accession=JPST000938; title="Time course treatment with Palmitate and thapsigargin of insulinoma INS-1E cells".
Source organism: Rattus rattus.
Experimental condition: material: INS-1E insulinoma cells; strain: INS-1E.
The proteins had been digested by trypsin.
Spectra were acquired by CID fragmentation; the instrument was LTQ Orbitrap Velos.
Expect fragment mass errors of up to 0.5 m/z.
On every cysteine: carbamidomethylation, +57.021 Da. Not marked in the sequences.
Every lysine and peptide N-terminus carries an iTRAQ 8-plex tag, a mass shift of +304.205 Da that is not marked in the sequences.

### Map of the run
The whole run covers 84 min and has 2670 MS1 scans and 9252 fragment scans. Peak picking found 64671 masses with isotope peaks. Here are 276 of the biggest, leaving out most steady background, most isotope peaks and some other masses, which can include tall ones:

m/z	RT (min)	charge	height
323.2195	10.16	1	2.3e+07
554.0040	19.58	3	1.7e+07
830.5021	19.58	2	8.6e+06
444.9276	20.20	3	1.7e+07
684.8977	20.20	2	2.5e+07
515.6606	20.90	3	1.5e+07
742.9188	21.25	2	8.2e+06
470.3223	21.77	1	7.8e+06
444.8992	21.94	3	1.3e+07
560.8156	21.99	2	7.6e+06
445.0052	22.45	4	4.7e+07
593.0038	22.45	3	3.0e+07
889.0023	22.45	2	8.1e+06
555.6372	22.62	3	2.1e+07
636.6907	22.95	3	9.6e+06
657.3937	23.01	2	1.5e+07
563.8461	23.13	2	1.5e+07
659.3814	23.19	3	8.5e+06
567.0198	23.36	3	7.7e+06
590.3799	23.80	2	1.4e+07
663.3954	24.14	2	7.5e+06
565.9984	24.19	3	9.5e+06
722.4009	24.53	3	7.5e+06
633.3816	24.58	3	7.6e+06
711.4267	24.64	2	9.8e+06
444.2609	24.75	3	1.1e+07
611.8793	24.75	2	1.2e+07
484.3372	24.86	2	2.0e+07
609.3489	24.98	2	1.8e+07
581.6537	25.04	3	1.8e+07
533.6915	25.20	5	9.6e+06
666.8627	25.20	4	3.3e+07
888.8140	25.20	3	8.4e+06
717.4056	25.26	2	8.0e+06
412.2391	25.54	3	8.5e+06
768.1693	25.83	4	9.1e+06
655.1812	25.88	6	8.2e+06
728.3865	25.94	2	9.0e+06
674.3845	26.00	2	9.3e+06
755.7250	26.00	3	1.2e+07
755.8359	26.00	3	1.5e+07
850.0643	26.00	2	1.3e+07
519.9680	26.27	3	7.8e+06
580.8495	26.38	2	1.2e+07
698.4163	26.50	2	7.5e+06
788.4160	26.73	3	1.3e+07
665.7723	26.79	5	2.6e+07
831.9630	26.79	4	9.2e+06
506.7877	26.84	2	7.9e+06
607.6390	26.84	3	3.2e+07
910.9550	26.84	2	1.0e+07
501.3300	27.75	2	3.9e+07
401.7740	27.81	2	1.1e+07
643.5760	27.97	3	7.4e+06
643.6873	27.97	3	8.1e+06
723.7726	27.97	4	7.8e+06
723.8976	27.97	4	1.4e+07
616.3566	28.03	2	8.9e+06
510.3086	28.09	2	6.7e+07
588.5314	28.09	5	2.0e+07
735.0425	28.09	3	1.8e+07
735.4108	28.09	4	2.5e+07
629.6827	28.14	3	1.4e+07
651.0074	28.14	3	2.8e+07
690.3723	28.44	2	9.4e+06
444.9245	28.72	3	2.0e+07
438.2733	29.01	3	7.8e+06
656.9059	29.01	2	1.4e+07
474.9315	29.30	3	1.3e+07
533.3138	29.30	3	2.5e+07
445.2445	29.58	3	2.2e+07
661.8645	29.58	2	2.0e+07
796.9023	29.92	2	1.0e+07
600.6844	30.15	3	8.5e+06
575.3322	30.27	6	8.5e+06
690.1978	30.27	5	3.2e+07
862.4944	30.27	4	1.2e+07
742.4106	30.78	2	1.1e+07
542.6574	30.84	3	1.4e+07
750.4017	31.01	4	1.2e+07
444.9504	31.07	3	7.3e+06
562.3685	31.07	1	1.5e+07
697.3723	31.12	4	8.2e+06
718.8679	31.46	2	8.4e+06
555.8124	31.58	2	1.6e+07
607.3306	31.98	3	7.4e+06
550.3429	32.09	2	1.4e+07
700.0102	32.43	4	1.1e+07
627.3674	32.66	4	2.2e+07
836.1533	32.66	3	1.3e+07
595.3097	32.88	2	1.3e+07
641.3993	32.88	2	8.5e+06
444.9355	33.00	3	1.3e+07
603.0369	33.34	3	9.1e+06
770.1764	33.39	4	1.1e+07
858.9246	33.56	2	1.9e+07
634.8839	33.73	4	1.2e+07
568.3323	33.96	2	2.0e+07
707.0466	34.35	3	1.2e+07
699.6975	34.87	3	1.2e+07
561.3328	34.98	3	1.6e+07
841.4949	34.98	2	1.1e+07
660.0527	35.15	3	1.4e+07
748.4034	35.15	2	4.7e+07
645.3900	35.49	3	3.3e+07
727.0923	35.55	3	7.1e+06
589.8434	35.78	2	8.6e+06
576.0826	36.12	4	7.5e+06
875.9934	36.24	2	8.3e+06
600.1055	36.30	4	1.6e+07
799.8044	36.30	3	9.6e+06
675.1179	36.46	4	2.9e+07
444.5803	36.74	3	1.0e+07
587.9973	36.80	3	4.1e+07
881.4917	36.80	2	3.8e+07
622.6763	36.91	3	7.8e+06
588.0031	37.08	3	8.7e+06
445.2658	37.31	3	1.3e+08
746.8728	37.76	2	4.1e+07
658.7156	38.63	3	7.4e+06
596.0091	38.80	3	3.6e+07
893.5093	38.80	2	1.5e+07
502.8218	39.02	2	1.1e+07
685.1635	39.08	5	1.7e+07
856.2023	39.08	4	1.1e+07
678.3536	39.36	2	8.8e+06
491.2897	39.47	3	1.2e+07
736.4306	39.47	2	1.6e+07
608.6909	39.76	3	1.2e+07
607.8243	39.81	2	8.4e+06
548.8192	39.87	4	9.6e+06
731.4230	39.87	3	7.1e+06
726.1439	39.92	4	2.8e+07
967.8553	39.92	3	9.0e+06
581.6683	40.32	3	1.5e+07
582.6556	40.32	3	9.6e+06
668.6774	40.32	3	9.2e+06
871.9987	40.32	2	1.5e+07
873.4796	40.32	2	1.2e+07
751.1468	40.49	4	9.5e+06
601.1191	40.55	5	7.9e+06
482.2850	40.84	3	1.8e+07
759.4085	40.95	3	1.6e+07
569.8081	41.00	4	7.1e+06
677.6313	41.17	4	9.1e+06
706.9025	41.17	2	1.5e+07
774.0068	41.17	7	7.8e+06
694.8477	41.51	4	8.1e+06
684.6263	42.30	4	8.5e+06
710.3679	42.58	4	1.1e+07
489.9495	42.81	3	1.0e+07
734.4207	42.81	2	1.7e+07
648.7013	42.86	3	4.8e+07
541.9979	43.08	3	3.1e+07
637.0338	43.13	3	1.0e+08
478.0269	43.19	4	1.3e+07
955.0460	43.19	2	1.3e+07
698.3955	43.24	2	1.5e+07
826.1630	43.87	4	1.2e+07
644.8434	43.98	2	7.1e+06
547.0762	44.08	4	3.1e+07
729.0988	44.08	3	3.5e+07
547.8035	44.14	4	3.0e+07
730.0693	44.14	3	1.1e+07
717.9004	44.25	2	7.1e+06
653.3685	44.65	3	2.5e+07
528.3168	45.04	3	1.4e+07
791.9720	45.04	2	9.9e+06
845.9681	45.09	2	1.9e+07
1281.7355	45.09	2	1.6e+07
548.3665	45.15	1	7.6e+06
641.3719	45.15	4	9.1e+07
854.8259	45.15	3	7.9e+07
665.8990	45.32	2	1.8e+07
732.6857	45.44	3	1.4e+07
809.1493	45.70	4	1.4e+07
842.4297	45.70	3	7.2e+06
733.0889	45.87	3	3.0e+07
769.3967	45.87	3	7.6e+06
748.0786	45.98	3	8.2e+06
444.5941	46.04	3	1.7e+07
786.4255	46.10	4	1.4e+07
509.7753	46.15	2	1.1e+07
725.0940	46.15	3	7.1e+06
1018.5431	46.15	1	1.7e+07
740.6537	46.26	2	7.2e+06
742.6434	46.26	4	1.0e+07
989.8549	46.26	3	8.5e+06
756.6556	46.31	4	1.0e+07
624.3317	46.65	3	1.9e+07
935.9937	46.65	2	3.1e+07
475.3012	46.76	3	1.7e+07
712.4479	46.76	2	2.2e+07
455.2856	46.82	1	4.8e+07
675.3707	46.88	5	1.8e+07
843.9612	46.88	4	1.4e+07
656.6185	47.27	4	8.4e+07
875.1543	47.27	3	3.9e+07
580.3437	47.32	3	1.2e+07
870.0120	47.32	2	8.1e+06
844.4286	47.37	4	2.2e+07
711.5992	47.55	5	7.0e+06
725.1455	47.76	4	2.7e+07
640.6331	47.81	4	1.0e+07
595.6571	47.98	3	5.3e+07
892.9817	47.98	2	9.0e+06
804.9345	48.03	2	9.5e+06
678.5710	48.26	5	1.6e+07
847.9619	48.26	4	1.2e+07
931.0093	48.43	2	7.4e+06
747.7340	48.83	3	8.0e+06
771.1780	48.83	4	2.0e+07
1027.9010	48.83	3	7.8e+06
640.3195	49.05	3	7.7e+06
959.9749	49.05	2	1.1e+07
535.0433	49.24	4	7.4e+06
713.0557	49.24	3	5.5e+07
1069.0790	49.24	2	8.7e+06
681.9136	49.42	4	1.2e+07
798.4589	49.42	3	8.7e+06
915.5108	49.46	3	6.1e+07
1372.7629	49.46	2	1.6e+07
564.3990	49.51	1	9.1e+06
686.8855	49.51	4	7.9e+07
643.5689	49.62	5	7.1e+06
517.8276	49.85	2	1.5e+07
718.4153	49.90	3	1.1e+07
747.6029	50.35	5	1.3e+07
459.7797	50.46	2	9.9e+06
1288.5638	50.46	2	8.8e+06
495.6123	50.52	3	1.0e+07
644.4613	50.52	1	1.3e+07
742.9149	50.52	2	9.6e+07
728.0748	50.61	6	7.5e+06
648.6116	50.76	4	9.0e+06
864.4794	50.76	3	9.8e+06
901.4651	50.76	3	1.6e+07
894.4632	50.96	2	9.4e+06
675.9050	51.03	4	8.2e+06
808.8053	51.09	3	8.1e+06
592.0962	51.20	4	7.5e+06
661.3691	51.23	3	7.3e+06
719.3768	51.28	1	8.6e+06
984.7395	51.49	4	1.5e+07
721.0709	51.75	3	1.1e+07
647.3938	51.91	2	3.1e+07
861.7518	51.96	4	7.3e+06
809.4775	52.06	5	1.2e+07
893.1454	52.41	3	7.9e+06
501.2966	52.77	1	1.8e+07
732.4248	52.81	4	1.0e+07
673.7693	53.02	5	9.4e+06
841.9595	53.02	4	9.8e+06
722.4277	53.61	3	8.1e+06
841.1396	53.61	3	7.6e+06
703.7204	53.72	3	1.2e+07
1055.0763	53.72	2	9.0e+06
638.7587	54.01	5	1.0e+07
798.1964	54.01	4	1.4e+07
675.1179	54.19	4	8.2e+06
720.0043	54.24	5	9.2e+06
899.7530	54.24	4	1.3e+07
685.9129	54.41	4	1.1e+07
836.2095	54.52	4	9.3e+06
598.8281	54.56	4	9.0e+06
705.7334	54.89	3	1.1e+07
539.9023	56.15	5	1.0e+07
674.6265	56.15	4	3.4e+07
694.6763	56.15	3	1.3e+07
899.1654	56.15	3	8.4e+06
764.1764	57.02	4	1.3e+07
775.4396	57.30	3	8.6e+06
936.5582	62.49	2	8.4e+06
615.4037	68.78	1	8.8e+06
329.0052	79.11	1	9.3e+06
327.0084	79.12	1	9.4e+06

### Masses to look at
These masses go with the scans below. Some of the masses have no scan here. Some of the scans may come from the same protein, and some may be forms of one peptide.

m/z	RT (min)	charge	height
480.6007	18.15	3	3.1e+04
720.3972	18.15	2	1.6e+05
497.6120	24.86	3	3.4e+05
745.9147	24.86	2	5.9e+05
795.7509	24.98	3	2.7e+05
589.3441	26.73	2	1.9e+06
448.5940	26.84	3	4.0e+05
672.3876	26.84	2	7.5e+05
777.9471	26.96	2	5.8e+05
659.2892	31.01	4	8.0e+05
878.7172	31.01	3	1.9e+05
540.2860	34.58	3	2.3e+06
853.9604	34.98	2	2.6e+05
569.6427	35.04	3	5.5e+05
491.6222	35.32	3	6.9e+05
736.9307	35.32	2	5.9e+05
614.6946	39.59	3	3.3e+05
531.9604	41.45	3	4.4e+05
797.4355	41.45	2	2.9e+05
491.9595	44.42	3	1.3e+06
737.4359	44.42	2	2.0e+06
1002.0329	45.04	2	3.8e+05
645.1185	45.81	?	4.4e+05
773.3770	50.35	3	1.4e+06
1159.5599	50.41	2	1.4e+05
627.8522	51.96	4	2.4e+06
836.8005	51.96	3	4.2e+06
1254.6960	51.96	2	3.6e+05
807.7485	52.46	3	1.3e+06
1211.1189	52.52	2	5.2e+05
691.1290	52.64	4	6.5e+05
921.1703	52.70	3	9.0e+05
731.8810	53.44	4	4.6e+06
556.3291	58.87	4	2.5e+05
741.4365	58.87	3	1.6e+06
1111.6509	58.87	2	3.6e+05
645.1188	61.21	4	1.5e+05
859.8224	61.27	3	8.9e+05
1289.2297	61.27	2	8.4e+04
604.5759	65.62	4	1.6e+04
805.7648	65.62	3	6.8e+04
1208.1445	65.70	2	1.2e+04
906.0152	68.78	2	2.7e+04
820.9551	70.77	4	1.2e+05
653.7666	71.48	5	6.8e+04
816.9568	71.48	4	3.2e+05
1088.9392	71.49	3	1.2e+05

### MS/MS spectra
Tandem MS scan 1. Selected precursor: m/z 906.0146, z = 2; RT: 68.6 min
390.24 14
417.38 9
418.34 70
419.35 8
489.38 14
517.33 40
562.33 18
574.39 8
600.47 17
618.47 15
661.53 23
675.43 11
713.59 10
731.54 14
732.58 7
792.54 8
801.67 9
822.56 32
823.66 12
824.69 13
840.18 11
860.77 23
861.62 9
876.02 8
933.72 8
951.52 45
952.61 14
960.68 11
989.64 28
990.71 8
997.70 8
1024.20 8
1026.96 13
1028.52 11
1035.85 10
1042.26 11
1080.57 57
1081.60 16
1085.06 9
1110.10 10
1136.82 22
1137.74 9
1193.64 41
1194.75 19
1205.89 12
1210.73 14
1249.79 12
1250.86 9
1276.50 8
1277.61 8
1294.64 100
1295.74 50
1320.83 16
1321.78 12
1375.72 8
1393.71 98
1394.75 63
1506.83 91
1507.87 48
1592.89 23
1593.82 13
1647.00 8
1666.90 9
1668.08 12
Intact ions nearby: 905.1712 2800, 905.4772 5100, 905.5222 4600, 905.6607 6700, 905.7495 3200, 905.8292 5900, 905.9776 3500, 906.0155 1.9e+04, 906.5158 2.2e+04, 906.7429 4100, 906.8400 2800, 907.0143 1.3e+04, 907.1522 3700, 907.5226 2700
Annotated peaks: a1 at 390.24 | b1 at 418.34 | b1 iso1 at 419.35 | a2 at 489.38 | b2 at 517.33 | y5 at 562.33 | b3-H2O at 600.47 | b3 at 618.47 | y6 at 675.43 | b4-H2O at 713.59 | b4 at 731.54 | b4 iso1 at 732.58 | y7 at 822.56 | y7 iso1 at 823.66 | y8 at 951.52 | y8 iso1 at 952.61 | b6 at 989.64 | b6 iso1 at 990.71 | y9 at 1080.57 | y9 iso1 at 1081.60 | b7 at 1136.82 | b7 iso1 at 1137.74 | y10 at 1193.64 | y10 iso1 at 1194.75 | b8 at 1249.79 | b8 iso1 at 1250.86 | y11 at 1294.64 | y11 iso1 at 1295.74 | b9 at 1320.83 | b9 iso1 at 1321.78 | y12-H2O at 1375.72 | y12 at 1393.71 | y12 iso1 at 1394.75
Match: LVTLEEFLASTQR
Confidence: secure, 99%

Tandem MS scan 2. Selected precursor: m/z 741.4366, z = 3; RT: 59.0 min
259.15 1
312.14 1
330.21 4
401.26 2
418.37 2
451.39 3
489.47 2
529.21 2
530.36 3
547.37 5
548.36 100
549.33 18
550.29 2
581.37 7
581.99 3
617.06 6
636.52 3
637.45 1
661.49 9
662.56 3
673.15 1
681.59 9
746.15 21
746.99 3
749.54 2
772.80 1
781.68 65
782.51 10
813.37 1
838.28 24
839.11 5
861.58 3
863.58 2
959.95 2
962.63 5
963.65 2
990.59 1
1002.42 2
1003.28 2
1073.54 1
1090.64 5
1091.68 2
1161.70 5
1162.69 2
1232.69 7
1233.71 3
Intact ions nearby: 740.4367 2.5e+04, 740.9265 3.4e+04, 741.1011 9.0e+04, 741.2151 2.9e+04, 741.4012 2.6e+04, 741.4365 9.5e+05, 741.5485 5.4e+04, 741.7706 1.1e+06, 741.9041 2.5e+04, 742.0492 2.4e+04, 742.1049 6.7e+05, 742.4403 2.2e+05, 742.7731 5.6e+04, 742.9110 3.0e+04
Annotated peaks: b1 at 418.37 | y1 at 451.39 | b2 at 489.47 | y2-H2O at 530.36 | y2 at 548.36 | y2 iso1 at 549.33 | b8 2+ at 581.37 | b9 2+ at 617.06 | b3 at 636.52 | b3 iso1 at 637.45 | y3 at 661.49 | y3 iso1 at 662.56 | b10 2+ at 681.59 | b11 2+ at 746.15 | b4 at 749.54 | b12 2+ at 781.68 | b13 2+ at 838.28 | y5 at 861.58 | b5 at 863.58 | b6 at 962.63 | b6 iso1 at 963.65 | y6 at 990.59 | b7 at 1090.64 | b7 iso1 at 1091.68 | b8 at 1161.70 | b8 iso1 at 1162.69 | b9 at 1232.69 | b9 iso1 at 1233.71
Match: LAFLNVQAAEEALPK
Confidence: secure, 99%

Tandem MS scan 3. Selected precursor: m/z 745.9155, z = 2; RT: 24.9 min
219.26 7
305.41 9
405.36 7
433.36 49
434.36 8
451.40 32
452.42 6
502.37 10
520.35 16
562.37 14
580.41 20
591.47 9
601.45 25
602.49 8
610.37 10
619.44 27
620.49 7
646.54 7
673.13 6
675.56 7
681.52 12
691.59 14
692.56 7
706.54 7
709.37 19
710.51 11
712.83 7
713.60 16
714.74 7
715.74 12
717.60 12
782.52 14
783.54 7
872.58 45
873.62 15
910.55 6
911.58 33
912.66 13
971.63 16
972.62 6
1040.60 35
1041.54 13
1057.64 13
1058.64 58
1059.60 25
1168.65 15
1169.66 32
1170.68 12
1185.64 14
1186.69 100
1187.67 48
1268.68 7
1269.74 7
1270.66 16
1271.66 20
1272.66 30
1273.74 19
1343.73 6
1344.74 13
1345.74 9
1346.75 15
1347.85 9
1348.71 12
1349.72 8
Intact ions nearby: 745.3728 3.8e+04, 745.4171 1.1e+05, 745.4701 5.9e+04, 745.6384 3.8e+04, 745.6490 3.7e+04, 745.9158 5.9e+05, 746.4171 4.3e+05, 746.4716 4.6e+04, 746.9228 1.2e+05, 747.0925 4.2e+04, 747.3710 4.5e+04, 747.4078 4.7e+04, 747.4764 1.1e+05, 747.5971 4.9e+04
Annotated peaks: a1 at 405.36 | b1 at 433.36 | y1 at 451.40 | y1 iso1 at 452.42 | b2-H2O at 502.37 | b2 at 520.35 | y2-H2O at 562.37 | y2 at 580.41 | a3 at 591.47 | b3-H2O at 601.45 | b3 at 619.44 | b3 iso1 at 620.49 | y3 at 709.37 | y3 iso1 at 710.51 | b4 at 782.52 | b4 iso1 at 783.54 | y4 at 872.58 | y4 iso1 at 873.62 | b5 at 911.58 | b5 iso1 at 912.66 | y5 at 971.63 | y5 iso1 at 972.62 | b6 at 1040.60 | b6 iso1 at 1041.54 | y6 at 1058.64 | y6 iso1 at 1059.60
Match: QSVYEEK
Confidence: secure, 99%

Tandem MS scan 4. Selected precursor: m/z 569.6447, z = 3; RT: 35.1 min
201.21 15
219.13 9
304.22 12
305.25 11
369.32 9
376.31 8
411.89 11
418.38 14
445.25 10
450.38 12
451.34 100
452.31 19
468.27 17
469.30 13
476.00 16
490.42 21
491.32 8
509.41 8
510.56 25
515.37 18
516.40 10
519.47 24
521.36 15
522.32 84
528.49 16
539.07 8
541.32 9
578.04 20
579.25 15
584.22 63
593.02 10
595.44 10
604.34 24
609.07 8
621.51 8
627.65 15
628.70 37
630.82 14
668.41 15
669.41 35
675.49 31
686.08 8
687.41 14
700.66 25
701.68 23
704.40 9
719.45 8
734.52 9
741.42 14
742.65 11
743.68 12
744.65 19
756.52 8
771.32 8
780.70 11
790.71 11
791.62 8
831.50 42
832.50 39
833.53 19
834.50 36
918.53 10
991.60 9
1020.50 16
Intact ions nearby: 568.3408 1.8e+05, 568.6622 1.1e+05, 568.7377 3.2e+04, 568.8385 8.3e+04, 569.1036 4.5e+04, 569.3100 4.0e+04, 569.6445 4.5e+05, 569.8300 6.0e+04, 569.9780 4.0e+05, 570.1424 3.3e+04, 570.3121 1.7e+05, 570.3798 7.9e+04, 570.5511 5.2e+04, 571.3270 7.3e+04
Annotated peaks: b5 2+ at 411.89 | y1 at 451.34 | y1 iso1 at 452.31 | y2 at 522.32 | b8-H2O 2+ at 584.22 | b3 at 604.34 | b9 2+ at 628.70 | y3 at 669.41 | b4 at 675.49 | y4 at 756.52 | b7-H2O at 1020.50
Match: EAVAM[Oxidation]ESFAK
Confidence: secure, 99%

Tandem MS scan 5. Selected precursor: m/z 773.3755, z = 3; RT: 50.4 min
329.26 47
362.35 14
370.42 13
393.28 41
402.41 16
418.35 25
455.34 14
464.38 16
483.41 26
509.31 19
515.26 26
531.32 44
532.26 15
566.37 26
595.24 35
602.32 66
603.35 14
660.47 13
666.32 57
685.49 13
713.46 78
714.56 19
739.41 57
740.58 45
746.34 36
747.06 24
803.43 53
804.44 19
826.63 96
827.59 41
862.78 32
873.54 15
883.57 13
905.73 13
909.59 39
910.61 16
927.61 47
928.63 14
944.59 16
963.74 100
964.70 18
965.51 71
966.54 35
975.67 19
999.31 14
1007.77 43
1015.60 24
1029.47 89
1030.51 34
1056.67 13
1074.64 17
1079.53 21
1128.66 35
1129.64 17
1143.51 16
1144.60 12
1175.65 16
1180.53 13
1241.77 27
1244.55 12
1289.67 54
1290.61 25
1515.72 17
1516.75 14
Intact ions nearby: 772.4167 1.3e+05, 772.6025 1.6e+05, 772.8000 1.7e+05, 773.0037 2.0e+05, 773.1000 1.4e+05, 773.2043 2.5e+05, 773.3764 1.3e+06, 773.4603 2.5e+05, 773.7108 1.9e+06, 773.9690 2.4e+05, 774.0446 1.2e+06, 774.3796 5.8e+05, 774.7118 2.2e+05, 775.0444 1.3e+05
Annotated peaks: b1 at 362.35 | y3 at 393.28 | y7 2+ at 402.41 | b2 at 509.31 | y9 2+ at 515.26 | b3 at 566.37 | y5 at 595.24 | y6 at 666.32 | b4 at 713.46 | b4 iso1 at 714.56 | y13 2+ at 747.06 | y7 at 803.43 | y7 iso1 at 804.44 | b5 at 826.63 | b5 iso1 at 827.59 | b13 2+ at 862.78 | y16 2+ at 905.73 | b6-H2O at 909.59 | b6-H2O iso1 at 910.61 | b6 at 927.61 | b6 iso1 at 928.63 | b15 2+ at 963.74 | b16 2+ at 999.31 | y9 at 1029.47 | y9 iso1 at 1030.51 | b7-H2O at 1056.67 | b7 at 1074.64 | y10 at 1143.51 | y10 iso1 at 1144.60 | b8 at 1175.65 | y11 at 1244.55 | b9 at 1289.67 | b9 iso1 at 1290.61 | b11 at 1515.72 | b11 iso1 at 1516.75
Match: GFGFITFTNPEHASDAM[Oxidation]R
Confidence: secure, 99%

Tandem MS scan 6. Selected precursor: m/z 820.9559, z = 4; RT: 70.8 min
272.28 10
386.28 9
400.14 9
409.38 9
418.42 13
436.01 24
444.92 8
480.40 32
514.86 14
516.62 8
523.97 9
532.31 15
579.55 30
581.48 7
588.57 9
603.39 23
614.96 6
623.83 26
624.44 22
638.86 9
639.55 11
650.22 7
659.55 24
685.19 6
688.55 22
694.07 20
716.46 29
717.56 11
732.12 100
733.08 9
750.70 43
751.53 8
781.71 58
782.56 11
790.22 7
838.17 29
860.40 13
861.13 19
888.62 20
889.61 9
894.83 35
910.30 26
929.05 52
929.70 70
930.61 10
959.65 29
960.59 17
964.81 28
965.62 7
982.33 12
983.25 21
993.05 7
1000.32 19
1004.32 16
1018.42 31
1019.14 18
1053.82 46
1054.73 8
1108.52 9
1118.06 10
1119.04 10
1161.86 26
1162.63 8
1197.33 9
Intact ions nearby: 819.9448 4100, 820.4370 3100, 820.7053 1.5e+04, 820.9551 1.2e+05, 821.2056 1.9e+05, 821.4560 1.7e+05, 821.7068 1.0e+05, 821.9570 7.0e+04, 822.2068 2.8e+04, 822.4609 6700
Annotated peaks: none made
Match: no confident match

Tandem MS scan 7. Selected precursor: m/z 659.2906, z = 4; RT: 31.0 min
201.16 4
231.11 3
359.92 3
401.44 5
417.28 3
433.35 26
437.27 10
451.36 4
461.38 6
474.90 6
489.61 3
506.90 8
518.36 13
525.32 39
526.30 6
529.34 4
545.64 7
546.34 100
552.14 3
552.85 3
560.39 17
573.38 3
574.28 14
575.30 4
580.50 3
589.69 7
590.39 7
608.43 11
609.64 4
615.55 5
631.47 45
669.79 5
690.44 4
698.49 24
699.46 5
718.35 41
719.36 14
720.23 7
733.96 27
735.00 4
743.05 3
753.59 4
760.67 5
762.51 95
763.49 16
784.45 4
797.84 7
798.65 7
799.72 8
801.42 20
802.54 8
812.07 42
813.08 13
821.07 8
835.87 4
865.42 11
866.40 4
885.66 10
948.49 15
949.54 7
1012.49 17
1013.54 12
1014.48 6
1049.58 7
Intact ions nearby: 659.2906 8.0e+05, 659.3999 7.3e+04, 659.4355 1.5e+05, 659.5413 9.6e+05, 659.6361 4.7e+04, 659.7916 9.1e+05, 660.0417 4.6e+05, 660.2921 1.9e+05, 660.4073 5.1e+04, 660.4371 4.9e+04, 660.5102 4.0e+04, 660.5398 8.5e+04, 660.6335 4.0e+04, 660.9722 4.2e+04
Annotated peaks: a1 or y7 2+ at 433.35 | y3 at 437.27 | b1 at 461.38 | y8 2+ at 506.90 | b6 2+ at 525.32 | b2-NH3 at 573.38 | y4 at 574.28 | y4 iso1 at 575.30 | b2 at 590.39 | b8 2+ at 669.79 | b9 2+ at 698.49 | y6 at 718.35 | y6 iso1 at 719.36 | b10 2+ at 733.96 | b11 2+ at 762.51 | b12 2+ at 812.07 | b19 3+ at 821.07 | y7 at 865.42 | y7 iso1 at 866.40 | b13 2+ at 885.66 | y8 at 1012.49 | y8 iso1 at 1013.54 | b6 at 1049.58
Match: RECPSDECGAGVFM[Oxidation]GSHFDR
Confidence: secure, 99%

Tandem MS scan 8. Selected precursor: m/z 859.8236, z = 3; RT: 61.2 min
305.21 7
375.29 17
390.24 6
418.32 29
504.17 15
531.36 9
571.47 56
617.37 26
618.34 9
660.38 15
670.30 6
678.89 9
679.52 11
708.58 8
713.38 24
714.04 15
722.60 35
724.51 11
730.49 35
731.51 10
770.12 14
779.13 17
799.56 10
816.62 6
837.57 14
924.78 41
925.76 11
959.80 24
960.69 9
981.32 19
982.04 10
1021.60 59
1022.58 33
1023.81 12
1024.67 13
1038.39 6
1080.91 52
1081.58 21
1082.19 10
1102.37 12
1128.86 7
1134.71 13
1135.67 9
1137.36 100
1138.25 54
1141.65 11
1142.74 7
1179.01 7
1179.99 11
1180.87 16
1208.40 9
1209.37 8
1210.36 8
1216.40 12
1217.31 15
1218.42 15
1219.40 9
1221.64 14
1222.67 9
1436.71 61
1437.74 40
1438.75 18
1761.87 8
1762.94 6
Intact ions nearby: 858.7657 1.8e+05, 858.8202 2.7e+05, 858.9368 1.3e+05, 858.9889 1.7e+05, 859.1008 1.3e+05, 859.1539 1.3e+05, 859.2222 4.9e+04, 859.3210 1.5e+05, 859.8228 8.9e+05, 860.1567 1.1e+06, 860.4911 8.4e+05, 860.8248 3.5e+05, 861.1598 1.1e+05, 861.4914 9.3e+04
Annotated peaks: y3 at 375.29 | a1 at 390.24 | b1 at 418.32 | y4 at 504.17 | b2 at 531.36 | b7 2+ at 571.47 | y5 at 617.37 | y5 iso1 at 618.34 | b3 at 660.38 | b9 2+ at 678.89 | b10-H2O 2+ or y6-NH3 at 713.38 | b10 2+ at 722.60 | y6 at 730.49 | y6 iso1 at 731.51 | b11-H2O 2+ at 770.12 | b11 2+ at 779.13 | b4-NH3 at 799.56 | b4 at 816.62 | b13 2+ at 924.78 | y16 2+ at 959.80 | b14 2+ at 981.32 | y8 at 1021.60 | y8 iso1 at 1022.58 | y18 2+ at 1080.91 | b16 2+ at 1102.37 | y9 at 1134.71 | y9 iso1 at 1135.67 | b7 at 1141.65 | b7 iso1 at 1142.74 | y10 at 1221.64 | y10 iso1 at 1222.67 | y12 at 1436.71 | y12 iso1 at 1437.74 | y15 at 1761.87 | y15 iso1 at 1762.94
Match: LLERPLDSQSIYQLIEISR
Confidence: secure, 99%

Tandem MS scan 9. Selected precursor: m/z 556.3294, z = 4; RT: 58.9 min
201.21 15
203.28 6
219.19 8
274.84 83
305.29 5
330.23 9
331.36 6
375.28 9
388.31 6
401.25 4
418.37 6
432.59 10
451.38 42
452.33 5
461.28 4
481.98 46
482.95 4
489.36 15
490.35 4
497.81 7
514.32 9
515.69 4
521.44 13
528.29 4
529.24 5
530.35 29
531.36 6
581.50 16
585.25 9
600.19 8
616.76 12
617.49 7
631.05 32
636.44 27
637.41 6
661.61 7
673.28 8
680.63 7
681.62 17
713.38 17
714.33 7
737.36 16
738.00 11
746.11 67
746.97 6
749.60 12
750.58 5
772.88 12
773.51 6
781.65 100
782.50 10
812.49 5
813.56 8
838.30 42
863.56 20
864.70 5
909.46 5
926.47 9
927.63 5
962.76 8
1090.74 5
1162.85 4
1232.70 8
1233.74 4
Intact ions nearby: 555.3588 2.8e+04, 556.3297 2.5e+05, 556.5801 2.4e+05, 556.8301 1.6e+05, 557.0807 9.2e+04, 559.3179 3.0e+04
Same neutral mass as scan 2, in a different charge state and at about the same time. Recurring here: that scan's b9, b9 2+, b10 2+, b11 2+, b12 2+, b13 2+, y1 and y3.
Annotated peaks: y2 2+ at 274.84 | b4 2+ at 375.28 | b1 at 418.37 | y1 at 451.38 | y1 iso1 at 452.33 | a2 at 461.28 | b6 2+ at 481.98 | b2 at 489.36 | b2 iso1 at 490.35 | y2-H2O at 530.35 | b8 2+ at 581.50 | b9 2+ at 616.76 | y9 2+ at 631.05 | b3 at 636.44 | b3 iso1 at 637.41 | y3 at 661.61 | y10 2+ at 680.63 | b10 2+ at 681.62 | b11 2+ at 746.11 | b4 at 749.60 | b4 iso1 at 750.58 | b12 2+ at 781.65 | b13 2+ at 838.30 | b5 at 863.56 | b5 iso1 at 864.70 | b6 at 962.76 | b7 at 1090.74 | b9 at 1232.70 | b9 iso1 at 1233.74
Match: LAFLNVQAAEEALPK
Confidence: secure, 99%

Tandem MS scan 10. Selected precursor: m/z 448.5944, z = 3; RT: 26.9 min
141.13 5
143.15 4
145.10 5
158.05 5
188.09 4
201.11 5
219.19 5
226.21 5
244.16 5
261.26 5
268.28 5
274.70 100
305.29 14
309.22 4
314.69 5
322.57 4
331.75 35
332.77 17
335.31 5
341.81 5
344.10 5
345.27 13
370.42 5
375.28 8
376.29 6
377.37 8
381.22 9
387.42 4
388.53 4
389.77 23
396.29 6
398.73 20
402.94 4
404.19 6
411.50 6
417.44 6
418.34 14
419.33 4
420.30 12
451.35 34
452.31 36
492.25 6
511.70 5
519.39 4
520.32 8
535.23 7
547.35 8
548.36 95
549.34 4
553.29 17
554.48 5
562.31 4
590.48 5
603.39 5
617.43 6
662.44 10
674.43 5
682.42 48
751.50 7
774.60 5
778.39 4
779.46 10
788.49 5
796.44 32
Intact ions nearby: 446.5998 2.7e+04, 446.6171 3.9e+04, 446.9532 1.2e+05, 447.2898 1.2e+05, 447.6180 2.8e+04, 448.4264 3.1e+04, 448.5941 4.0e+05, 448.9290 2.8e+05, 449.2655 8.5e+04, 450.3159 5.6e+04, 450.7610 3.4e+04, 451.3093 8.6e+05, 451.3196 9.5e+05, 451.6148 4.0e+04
Annotated peaks: y2 2+ or b3 2+ at 274.70 | b5-H2O 2+ or y4-H2O 2+ at 389.77 | y4 2+ or b5 2+ at 398.73 | y1 at 451.35 | a3 at 520.32 | y2 or b3 at 548.36 | y4-NH3 at 779.46 | b5 or y4 at 796.44
Match: GGEFTPK
Confidence: probable, 90%

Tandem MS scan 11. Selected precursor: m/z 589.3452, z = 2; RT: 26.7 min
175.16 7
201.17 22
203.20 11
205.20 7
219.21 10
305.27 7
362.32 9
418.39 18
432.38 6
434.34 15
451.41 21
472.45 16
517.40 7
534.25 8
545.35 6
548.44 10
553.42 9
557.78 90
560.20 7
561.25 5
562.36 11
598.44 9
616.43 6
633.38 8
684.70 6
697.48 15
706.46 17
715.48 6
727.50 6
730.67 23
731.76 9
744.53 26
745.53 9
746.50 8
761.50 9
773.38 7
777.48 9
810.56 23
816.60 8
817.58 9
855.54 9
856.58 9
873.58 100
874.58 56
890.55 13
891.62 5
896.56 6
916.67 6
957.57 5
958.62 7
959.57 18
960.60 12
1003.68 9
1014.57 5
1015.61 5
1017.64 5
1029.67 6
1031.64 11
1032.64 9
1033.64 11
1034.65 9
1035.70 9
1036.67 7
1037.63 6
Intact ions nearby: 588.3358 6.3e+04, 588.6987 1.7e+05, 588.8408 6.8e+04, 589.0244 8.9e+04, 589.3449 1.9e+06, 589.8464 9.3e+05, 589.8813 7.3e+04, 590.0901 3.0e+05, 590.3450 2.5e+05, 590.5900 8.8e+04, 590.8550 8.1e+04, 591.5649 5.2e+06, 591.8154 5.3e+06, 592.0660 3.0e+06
Annotated peaks: y1 at 175.16 | y4 at 432.38 | b1 at 434.34 | a2 at 534.25 | b2 at 562.36 | y6-H2O at 598.44 | b3 at 633.38 | y7-NH3 at 727.50 | y7 at 744.53 | y7 iso1 at 745.53 | b5 at 817.58 | b6 at 916.67 | b7 at 1003.68
Match: EQALAVSR
Confidence: probable, 90%

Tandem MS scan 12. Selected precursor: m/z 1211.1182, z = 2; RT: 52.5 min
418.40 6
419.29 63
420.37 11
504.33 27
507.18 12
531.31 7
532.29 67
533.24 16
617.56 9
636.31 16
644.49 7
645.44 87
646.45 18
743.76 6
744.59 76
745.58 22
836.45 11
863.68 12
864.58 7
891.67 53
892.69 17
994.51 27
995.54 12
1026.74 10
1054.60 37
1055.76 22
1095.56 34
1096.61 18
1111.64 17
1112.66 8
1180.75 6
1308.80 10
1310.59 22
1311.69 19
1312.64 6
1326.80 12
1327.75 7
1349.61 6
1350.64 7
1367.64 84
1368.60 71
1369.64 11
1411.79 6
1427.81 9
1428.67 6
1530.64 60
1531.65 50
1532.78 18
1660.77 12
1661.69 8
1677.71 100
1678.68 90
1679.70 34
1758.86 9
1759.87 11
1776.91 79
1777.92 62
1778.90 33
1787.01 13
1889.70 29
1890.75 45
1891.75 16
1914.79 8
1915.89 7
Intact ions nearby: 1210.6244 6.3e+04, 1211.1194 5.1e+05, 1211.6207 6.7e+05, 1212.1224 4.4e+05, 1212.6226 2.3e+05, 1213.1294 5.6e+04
Annotated peaks: b1 at 419.29 | b1 iso1 at 420.37 | a2 at 504.33 | y4 at 507.18 | b2 at 532.29 | b2 iso1 at 533.24 | a3 at 617.56 | y5 at 636.31 | b3 at 645.44 | b3 iso1 at 646.45 | b4 at 744.59 | b4 iso1 at 745.58 | y7 at 836.45 | a5 at 863.68 | b5 at 891.67 | b5 iso1 at 892.69 | y9 at 994.51 | y9 iso1 at 995.54 | a6 at 1026.74 | b6 at 1054.60 | b6 iso1 at 1055.76 | y10 at 1095.56 | y10 iso1 at 1096.61 | b7 at 1111.64 | b7 iso1 at 1112.66 | b8-H2O at 1180.75 | b9-H2O at 1308.80 | y12 at 1310.59 | y12 iso1 at 1311.69 | b9 at 1326.80 | b9 iso1 at 1327.75 | y13-H2O at 1349.61 | y13-NH3 at 1350.64 | y13 at 1367.64 | y13 iso1 at 1368.60 | b10 at 1427.81 | b10 iso1 at 1428.67 | y14 at 1530.64 | y14 iso1 at 1531.65 | y15-NH3 at 1660.77 | y15-NH3 iso1 at 1661.69 | y15 at 1677.71 | y15 iso1 at 1678.68 | y16-H2O at 1758.86 | y16-NH3 at 1759.87 | y16 at 1776.91 | y16 iso1 at 1777.92 | y17 at 1889.70 | b15 at 1914.79 | b15 iso1 at 1915.89
Match: NIIVFYGSQTGTAEEFANR
Confidence: secure, 99%

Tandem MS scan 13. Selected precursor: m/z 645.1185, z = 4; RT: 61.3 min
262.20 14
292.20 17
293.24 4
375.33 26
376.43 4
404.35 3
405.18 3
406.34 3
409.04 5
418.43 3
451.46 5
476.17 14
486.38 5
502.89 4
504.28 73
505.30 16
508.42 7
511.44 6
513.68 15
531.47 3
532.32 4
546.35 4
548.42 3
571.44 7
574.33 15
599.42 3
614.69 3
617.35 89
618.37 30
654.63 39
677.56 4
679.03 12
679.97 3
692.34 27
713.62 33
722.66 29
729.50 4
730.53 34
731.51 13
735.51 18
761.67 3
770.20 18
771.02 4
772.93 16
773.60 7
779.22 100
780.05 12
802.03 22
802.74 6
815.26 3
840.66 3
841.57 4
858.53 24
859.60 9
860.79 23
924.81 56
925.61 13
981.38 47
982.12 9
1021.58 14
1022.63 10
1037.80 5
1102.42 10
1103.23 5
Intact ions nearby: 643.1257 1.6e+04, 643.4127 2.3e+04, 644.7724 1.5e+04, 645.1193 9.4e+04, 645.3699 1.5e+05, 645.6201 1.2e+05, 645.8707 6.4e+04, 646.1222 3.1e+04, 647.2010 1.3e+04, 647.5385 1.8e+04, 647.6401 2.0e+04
Same neutral mass as scan 8, at another charge and at about the same time. Shared peaks include that scan's b13 2+, b14 2+, b16 2+, y3, y4, y5, y6 and y8.
Annotated peaks: y2 at 262.20 | y3 at 375.33 | y3 iso1 at 376.43 | b1 at 418.43 | y4-H2O at 486.38 | y4 at 504.28 | y4 iso1 at 505.30 | y8 2+ at 511.44 | b2 at 531.47 | b7 2+ at 571.44 | y5-H2O at 599.42 | y5 at 617.35 | y5 iso1 at 618.37 | b9 2+ at 679.03 | b10-H2O 2+ at 713.62 | b10 2+ at 722.66 | y6 at 730.53 | y6 iso1 at 731.51 | b11-H2O 2+ at 770.20 | b11 2+ at 779.22 | y7-NH3 at 841.57 | y7 at 858.53 | y7 iso1 at 859.60 | b12 2+ at 860.79 | b13 2+ at 924.81 | b14 2+ at 981.38 | y8 at 1021.58 | y8 iso1 at 1022.63 | b15 2+ at 1037.80 | b16 2+ at 1102.42
Match: LLERPLDSQSIYQLIEISR
Confidence: secure, 99%

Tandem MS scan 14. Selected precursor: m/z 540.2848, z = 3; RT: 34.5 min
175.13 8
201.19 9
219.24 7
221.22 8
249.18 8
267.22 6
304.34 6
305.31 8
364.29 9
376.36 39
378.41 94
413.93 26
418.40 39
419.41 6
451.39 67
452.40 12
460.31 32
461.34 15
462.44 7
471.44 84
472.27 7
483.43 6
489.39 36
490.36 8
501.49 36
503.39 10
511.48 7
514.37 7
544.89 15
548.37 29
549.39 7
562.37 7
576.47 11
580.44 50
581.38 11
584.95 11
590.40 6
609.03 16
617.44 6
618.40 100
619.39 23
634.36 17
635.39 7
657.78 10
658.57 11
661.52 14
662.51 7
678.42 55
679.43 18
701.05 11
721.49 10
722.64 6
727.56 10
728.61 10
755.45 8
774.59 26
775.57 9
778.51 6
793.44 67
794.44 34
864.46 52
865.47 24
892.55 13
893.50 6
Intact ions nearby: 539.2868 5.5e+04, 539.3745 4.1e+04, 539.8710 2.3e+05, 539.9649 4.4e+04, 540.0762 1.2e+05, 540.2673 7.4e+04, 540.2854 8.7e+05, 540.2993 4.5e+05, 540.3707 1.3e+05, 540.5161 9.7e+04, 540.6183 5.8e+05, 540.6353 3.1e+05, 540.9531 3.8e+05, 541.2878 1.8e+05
Annotated peaks: y1 at 175.13 | y2 at 304.34 | b1 at 376.36 | b4 2+ at 378.41 | b5 2+ at 413.93 | y4 at 460.31 | b6 2+ at 471.44 | b2 at 489.39 | b2 iso1 at 490.36 | y9 2+ at 501.49 | y5-NH3 at 514.37 | b7 2+ at 544.89 | b8 2+ at 580.44 | a3 at 590.40 | b9 2+ at 609.03 | b3 at 618.40 | b3 iso1 at 619.39 | b10 2+ at 658.57 | y6 at 678.42 | y6 iso1 at 679.43 | b4 at 755.45 | y7 at 793.44 | y7 iso1 at 794.44 | y8 at 864.46 | y8 iso1 at 865.47
Match: AIEHADFAGVER
Confidence: secure, 99%

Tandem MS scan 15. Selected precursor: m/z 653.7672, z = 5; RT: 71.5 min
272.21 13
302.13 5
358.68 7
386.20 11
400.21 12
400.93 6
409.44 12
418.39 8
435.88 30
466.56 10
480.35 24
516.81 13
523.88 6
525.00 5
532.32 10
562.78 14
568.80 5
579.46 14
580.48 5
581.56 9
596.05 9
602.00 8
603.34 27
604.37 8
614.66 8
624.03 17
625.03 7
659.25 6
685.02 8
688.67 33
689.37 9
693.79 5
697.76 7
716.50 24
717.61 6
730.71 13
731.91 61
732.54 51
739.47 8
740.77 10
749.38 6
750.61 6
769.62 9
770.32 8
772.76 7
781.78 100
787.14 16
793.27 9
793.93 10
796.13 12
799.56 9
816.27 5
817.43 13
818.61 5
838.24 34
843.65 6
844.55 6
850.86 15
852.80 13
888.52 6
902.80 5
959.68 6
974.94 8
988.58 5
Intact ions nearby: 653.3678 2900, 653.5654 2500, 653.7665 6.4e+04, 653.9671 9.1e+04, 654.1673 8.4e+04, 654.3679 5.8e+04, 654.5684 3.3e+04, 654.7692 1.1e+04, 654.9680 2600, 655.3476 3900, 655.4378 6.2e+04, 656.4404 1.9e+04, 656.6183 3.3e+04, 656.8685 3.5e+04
Annotated peaks: y2 at 272.21 | y3 at 386.20 | b1 at 418.39 | y5 2+ at 466.56 | y6 2+ at 516.81 | b2 at 532.32 | y7 2+ at 581.56 | b3 at 603.34 | b3 iso1 at 604.37 | b10 2+ at 624.03 | y9 2+ at 688.67 | b4 at 716.50 | b4 iso1 at 717.61 | y10 2+ at 731.91 | b12 2+ at 739.47 | y18 3+ at 769.62 | y11 2+ at 781.78 | b13-H2O 2+ or y19-H2O 3+ at 787.14 | y19 3+ at 793.27 | b13 2+ at 796.13 | b5-H2O at 799.56 | b5 at 817.43 | y12 2+ at 838.24 | b14 2+ at 852.80 | b6 at 888.52 | b7 at 959.68
Match: INALTAASEAACLIVSVDETIKNPR
Confidence: secure, 99%

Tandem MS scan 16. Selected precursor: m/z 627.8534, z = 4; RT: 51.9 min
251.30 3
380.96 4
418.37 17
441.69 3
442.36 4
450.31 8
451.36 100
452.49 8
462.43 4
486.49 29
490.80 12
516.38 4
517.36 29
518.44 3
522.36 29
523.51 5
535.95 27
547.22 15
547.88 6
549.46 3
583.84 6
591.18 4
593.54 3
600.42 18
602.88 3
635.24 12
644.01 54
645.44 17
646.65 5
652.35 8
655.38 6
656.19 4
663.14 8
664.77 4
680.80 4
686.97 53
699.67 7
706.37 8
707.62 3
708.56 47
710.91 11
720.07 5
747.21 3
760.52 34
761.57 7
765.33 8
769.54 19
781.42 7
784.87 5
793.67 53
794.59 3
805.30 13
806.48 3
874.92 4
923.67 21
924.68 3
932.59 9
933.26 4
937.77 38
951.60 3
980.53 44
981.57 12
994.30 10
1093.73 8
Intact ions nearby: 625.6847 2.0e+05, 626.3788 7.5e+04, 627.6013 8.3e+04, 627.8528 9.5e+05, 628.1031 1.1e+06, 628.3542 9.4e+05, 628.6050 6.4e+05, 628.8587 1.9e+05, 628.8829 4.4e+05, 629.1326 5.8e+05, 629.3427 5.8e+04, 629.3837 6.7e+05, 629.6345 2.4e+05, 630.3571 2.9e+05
Annotated peaks: b1 at 418.37 | y1 at 451.36 | y1 iso1 at 452.49 | y6 2+ at 486.49 | b6 2+ at 490.80 | b2 at 517.36 | b2 iso1 at 518.44 | y2 at 522.36 | y2 iso1 at 523.51 | y7 2+ at 535.95 | y8 2+ at 600.42 | b8-H2O 2+ at 602.88 | y9 2+ at 644.01 | b3 at 645.44 | b9 2+ at 655.38 | y10 2+ at 708.56 | b10-H2O 2+ at 710.91 | b10 2+ at 720.07 | b4 or b11-H2O 2+ at 760.52 | y11 2+ at 765.33 | b11 2+ at 769.54 | y12 2+ at 793.67 | b12 2+ at 805.30 | y13 2+ at 874.92 | b5 or y14-H2O 2+ at 923.67 | y14 2+ at 932.59 | b14 2+ at 937.77 | b6 at 980.53 | b6 iso1 at 981.57 | b15 2+ at 994.30 | b7 at 1093.73
Match: LVQDYGLESEVAQHLAK
Confidence: secure, 99%

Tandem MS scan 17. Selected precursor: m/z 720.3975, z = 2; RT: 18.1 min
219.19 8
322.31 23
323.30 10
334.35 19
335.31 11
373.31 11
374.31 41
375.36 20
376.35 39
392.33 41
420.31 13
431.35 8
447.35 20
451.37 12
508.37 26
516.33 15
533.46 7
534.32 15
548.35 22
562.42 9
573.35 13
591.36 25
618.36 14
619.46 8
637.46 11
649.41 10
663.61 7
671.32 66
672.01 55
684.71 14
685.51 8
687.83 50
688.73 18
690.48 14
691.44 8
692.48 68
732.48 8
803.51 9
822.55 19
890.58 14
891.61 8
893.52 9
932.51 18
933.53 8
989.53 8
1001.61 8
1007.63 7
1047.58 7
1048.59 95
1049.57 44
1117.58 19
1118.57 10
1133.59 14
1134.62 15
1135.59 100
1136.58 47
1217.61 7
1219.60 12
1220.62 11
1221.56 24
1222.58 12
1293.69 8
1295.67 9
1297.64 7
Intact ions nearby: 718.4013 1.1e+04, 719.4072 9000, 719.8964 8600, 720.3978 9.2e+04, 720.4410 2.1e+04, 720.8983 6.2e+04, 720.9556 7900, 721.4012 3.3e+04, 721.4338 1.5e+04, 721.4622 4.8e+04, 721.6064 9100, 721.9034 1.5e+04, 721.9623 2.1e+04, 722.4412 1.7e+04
Annotated peaks: b1 at 392.33 | y1 at 451.37 | y2 at 508.37 | b3 at 618.36 | y3 at 637.46 | y4-H2O at 690.48 | b4 at 732.48 | b5 at 803.51 | y5 at 822.55 | b6 at 932.51 | b7 at 989.53 | y7 at 1048.59 | y7 iso1 at 1049.57
Match: SPENAEGK
Confidence: secure, 99%

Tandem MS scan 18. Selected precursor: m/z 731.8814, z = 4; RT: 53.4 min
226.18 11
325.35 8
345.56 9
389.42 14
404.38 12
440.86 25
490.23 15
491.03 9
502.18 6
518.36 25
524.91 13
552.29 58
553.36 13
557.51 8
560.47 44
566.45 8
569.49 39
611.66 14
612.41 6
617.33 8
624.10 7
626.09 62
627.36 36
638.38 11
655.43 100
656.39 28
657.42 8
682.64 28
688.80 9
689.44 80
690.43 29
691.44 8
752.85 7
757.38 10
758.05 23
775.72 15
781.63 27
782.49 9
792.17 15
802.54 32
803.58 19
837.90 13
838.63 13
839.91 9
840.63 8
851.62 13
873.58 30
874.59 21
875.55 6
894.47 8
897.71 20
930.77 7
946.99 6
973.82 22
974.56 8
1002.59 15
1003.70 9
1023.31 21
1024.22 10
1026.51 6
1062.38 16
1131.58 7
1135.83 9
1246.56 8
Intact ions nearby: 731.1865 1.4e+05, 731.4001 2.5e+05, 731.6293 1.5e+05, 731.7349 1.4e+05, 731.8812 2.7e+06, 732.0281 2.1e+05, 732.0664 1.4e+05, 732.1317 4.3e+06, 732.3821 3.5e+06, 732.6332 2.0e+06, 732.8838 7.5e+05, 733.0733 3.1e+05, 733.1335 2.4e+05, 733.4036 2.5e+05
Annotated peaks: y3 at 389.42 | b1 at 404.38 | b5 2+ at 440.86 | b2 at 518.36 | y4 at 552.29 | y4 iso1 at 553.36 | y9 2+ at 566.45 | b8 2+ at 569.49 | y10 2+ at 624.10 | b9 2+ at 626.09 | a3 at 627.36 | b3-NH3 at 638.38 | b3 at 655.43 | b3 iso1 at 656.39 | b10 2+ or y18 3+ at 682.64 | y11 2+ at 688.80 | y5 at 689.44 | y5 iso1 at 690.43 | y12 2+ at 752.85 | b12 2+ at 775.72 | y13 2+ at 781.63 | y6 at 802.54 | y6 iso1 at 803.58 | y14 2+ at 837.90 | b13 2+ at 839.91 | y7 at 873.58 | y7 iso1 at 874.59 | y15 2+ at 894.47 | b14 2+ at 897.71 | y17 2+ at 973.82 | y8 at 1002.59 | y8 iso1 at 1003.70 | y18 2+ at 1023.31 | b16 2+ at 1026.51 | b17 2+ at 1062.38 | y9 at 1131.58 | y20 2+ at 1135.83 | y10 at 1246.56
Match: VNHPQVSALLGEEDEEALHYLTR
Confidence: secure, 99%

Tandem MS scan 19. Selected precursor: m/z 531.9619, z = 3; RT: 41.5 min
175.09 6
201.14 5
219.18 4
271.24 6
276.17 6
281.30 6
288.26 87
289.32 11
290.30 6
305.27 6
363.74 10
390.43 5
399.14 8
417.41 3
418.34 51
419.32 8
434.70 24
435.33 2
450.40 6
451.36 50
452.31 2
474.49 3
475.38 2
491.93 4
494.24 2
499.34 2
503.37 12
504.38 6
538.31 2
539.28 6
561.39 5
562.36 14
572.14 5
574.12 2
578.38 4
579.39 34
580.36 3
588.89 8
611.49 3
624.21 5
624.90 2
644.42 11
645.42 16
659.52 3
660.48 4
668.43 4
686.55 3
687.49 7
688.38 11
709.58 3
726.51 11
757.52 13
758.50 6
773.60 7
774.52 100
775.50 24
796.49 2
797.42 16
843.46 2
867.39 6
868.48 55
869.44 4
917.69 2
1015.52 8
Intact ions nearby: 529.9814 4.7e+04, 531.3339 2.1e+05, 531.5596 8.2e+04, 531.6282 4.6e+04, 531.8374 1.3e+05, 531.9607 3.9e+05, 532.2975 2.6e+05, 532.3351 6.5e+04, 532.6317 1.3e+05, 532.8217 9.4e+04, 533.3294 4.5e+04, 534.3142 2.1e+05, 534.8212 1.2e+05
Annotated peaks: y3 2+ at 363.74 | b4 2+ or y4 2+ at 399.14 | b5 2+ at 434.70 | y1 at 451.36 | y1 iso1 at 452.31 | b2 at 539.28 | y2-H2O at 561.39 | y2-NH3 at 562.36 | y2 at 579.39 | y2 iso1 at 580.36 | b3 at 668.43 | y3 at 726.51 | b4 or y4 at 797.42 | b5 at 868.48 | b5 iso1 at 869.44 | b6 at 1015.52
Match: SFEEAFQK
Confidence: secure, 99%

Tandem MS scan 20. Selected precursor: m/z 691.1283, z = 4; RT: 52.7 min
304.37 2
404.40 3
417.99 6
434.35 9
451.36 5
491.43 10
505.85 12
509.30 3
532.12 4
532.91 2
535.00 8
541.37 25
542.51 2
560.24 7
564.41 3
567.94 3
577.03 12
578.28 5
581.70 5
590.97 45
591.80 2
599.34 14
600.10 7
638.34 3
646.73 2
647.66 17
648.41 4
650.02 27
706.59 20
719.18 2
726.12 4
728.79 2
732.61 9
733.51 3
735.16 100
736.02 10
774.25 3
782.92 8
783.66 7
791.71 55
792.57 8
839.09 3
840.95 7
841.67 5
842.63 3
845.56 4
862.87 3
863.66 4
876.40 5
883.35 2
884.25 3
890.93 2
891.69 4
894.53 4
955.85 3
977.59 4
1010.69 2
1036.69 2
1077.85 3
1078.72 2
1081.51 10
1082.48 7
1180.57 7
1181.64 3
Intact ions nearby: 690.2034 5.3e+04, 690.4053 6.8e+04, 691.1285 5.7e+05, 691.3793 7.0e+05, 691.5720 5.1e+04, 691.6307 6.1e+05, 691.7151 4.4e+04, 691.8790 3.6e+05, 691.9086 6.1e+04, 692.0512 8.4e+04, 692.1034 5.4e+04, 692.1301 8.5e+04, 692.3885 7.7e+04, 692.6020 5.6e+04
Annotated peaks: b1 at 434.35 | b2 at 491.43 | b7 2+ at 505.85 | b8 2+ at 541.37 | b3 at 578.28 | b9 2+ at 590.97 | y7 2+ at 599.34 | b10 2+ at 647.66 | y8 2+ at 650.02 | y3 at 706.59 | b12 2+ at 732.61 | y10 2+ at 735.16 | y11 2+ at 791.71 | b6-H2O at 845.56 | b6 at 863.66 | b7 at 1010.69 | b8 at 1081.51 | b8 iso1 at 1082.48 | b9 at 1180.57 | b9 iso1 at 1181.64
Match: EGSIGDM[Oxidation]AVLGITESFQVKR
Confidence: secure, 99%

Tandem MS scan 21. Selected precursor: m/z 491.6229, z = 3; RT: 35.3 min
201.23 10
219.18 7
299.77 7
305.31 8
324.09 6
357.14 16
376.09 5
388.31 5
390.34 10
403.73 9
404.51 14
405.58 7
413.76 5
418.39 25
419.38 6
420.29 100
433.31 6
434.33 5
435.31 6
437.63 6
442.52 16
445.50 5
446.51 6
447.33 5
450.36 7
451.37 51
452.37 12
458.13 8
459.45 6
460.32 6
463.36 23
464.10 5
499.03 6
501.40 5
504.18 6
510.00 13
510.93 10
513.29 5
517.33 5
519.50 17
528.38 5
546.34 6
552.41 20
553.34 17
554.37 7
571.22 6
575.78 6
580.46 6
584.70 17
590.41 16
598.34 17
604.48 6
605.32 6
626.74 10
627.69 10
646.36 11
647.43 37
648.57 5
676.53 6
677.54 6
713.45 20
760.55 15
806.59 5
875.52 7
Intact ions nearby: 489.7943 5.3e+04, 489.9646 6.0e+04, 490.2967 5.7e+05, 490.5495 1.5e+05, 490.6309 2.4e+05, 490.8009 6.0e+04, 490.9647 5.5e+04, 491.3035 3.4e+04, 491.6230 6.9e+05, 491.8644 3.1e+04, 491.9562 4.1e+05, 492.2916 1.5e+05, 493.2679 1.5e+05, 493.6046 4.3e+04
Annotated peaks: a1 at 390.34 | y4 2+ at 413.76 | b1 at 418.39 | b1 iso1 at 419.38 | y5 2+ at 442.52 | y1 at 451.37 | y1 iso1 at 452.37 | b2-H2O at 501.40 | b2 or y7-H2O 2+ at 519.50 | y7 2+ at 528.38 | b3 at 590.41 | y2 at 598.34 | b4 at 647.43 | b4 iso1 at 648.57 | y3 at 713.45 | b5 at 760.55 | b6 at 875.52
Match: ITAGLDM[Oxidation]K
Confidence: secure, 99%

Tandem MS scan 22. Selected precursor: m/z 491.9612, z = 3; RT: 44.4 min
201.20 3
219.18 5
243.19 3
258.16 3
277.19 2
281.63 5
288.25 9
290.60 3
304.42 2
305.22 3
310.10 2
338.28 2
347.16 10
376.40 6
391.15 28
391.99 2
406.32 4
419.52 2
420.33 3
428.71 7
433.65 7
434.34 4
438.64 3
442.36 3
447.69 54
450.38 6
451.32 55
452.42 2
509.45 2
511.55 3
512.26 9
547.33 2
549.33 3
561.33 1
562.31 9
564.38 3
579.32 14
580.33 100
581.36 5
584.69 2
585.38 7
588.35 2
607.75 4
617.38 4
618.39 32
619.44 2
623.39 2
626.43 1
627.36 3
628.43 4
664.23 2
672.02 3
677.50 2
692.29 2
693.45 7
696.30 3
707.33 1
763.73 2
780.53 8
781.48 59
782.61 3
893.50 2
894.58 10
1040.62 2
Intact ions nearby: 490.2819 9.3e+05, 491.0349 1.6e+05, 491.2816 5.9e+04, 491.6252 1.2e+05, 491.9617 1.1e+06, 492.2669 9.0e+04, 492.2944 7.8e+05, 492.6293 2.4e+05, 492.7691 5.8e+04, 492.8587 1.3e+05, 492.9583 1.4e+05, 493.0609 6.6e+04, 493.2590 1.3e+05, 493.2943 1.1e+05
Annotated peaks: y3 2+ at 347.16 | b1 at 376.40 | b4 2+ at 391.15 | y4 2+ at 428.71 | y1-NH3 at 434.34 | b5 2+ at 447.69 | y1 at 451.32 | y1 iso1 at 452.42 | b6 2+ at 512.26 | y2-H2O at 562.31 | y2 at 580.33 | y2 iso1 at 581.36 | b3 at 618.39 | b3 iso1 at 619.44 | y3 at 693.45 | b4 at 781.48 | b4 iso1 at 782.61 | b5 at 894.58
Match: ALEYIEK
Confidence: secure, 98%

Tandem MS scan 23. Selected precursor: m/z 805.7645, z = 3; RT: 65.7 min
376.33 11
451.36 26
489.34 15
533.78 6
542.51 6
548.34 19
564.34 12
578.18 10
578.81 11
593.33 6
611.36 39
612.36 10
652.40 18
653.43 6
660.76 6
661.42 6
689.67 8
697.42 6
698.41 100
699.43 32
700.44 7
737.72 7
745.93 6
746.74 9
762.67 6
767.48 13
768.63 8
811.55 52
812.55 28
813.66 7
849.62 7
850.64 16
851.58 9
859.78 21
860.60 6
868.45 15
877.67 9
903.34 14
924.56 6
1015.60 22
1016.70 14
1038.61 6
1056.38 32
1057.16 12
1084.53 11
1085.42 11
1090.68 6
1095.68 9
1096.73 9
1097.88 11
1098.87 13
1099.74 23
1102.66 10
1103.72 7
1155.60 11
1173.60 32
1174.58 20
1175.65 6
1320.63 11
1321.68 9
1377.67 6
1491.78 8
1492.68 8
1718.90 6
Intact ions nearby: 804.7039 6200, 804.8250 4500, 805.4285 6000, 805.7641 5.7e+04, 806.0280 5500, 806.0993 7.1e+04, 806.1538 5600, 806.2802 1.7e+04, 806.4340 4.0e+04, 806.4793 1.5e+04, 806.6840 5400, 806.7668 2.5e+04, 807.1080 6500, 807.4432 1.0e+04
Annotated peaks: b1 at 376.33 | y1 at 451.36 | b2 at 489.34 | y7 2+ at 548.34 | y2-H2O at 593.33 | y2 at 611.36 | y2 iso1 at 612.36 | b3 at 652.40 | b3 iso1 at 653.43 | b9 2+ at 660.76 | b10 2+ at 689.67 | y3 at 698.41 | y3 iso1 at 699.43 | b11 2+ at 746.74 | b4 at 767.48 | b4 iso1 at 768.63 | y4 at 811.55 | y4 iso1 at 812.55 | b13-H2O 2+ at 850.64 | b13 2+ at 859.78 | b5 at 868.45 | b14 2+ at 903.34 | y5 at 924.56 | b6 at 1015.60 | b6 iso1 at 1016.70 | y6 at 1038.61 | b7-H2O at 1084.53 | y7 at 1095.68 | b7 at 1102.66 | b7 iso1 at 1103.72 | b8-H2O at 1155.60 | b8 at 1173.60 | b8 iso1 at 1174.58 | b9 at 1320.63 | b9 iso1 at 1321.68 | b10 at 1377.67 | b11 at 1491.78 | b11 iso1 at 1492.68
Match: ALYDTFSAFGNILSCK
Confidence: secure, 99%

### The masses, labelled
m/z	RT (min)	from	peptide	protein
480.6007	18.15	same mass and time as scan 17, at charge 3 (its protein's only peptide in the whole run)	SPENAEGK	Hmgn3 (rests on one peptide)
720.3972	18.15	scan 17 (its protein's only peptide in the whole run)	SPENAEGK	Hmgn3 (rests on one peptide)
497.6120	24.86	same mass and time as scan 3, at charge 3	QSVYEEK	Eif3a
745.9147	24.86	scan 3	QSVYEEK	Eif3a
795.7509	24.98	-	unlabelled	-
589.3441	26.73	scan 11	EQALAVSR	Atp6v1b2
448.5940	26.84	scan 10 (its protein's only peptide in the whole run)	GGEFTPK	Carbonic anhydrase-related protein 11 (A0ABK0L246) (rests on one peptide)
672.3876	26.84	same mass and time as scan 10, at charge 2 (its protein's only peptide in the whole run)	GGEFTPK	Carbonic anhydrase-related protein 11 (A0ABK0L246) (rests on one peptide)
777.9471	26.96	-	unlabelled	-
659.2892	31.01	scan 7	RECPSDECGAGVFM[Oxidation]GSHFDR	Rps27a
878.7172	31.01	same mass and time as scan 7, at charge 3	RECPSDECGAGVFM[Oxidation]GSHFDR	Rps27a
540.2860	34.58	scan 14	AIEHADFAGVER	Cct2
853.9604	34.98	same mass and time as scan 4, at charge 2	EAVAM[Oxidation]ESFAK	Cct2
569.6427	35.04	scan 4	EAVAM[Oxidation]ESFAK	Cct2
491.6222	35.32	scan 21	ITAGLDM[Oxidation]K	Cct2
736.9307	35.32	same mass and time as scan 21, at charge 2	ITAGLDM[Oxidation]K	Cct2
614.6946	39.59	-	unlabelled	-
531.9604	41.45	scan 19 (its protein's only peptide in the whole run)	SFEEAFQK	Cad (rests on one peptide)
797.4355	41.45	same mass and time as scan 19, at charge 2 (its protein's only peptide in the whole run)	SFEEAFQK	Cad (rests on one peptide)
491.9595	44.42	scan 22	ALEYIEK	Scg2
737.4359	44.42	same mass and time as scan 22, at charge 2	ALEYIEK	Scg2
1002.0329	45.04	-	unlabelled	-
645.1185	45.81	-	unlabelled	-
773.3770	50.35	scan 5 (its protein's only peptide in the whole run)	GFGFITFTNPEHASDAM[Oxidation]R	a variant or close relative of Rbm3 (rests on one peptide)
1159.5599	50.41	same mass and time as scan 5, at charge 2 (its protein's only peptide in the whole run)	GFGFITFTNPEHASDAM[Oxidation]R	a variant or close relative of Rbm3 (rests on one peptide)
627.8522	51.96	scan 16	LVQDYGLESEVAQHLAK	Gpd2
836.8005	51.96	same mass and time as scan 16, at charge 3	LVQDYGLESEVAQHLAK	Gpd2
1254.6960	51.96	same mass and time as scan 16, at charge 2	LVQDYGLESEVAQHLAK	Gpd2
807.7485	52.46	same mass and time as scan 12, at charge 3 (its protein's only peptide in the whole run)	NIIVFYGSQTGTAEEFANR	Por (rests on one peptide)
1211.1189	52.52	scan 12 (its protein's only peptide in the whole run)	NIIVFYGSQTGTAEEFANR	Por (rests on one peptide)
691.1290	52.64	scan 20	EGSIGDM[Oxidation]AVLGITESFQVKR	Cct2
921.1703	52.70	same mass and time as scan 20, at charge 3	EGSIGDM[Oxidation]AVLGITESFQVKR	Cct2
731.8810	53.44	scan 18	VNHPQVSALLGEEDEEALHYLTR	Set
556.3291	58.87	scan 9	LAFLNVQAAEEALPK	Gpd2
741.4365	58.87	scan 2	LAFLNVQAAEEALPK	Gpd2
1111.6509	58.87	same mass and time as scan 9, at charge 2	LAFLNVQAAEEALPK	Gpd2
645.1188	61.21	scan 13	LLERPLDSQSIYQLIEISR	Scg2
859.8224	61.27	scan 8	LLERPLDSQSIYQLIEISR	Scg2
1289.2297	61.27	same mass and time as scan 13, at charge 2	LLERPLDSQSIYQLIEISR	Scg2
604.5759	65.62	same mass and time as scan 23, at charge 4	ALYDTFSAFGNILSCK	Pabpc1
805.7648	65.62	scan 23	ALYDTFSAFGNILSCK	Pabpc1
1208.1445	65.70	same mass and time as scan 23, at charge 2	ALYDTFSAFGNILSCK	Pabpc1
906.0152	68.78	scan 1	LVTLEEFLASTQR	Nucb1
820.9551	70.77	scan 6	unlabelled	-
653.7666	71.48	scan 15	INALTAASEAACLIVSVDETIKNPR	Cct7
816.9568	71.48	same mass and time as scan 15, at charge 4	INALTAASEAACLIVSVDETIKNPR	Cct7
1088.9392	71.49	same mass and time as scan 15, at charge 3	INALTAASEAACLIVSVDETIKNPR	Cct7

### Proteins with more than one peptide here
- Scans 2, 9 and 16: 2 peptides of Glycerol-3-phosphate dehydrogenase, mitochondrial (Gpd2, P35571, Rattus norvegicus). These scans cover residues 483-499 and 558-572 of its 727 residues.
- Scans 4, 14, 20 and 21: 4 peptides of T-complex protein 1 subunit beta (Cct2, Q5XIM9, Rattus norvegicus). These scans cover residues 311-322, 432-441 and 474-501 of its 535 residues.
- Scans 8, 13 and 22: 2 peptides of Secretogranin-2 (Scg2, P10362, Rattus norvegicus). These scans cover residues 58-64 and 340-358 of its 619 residues.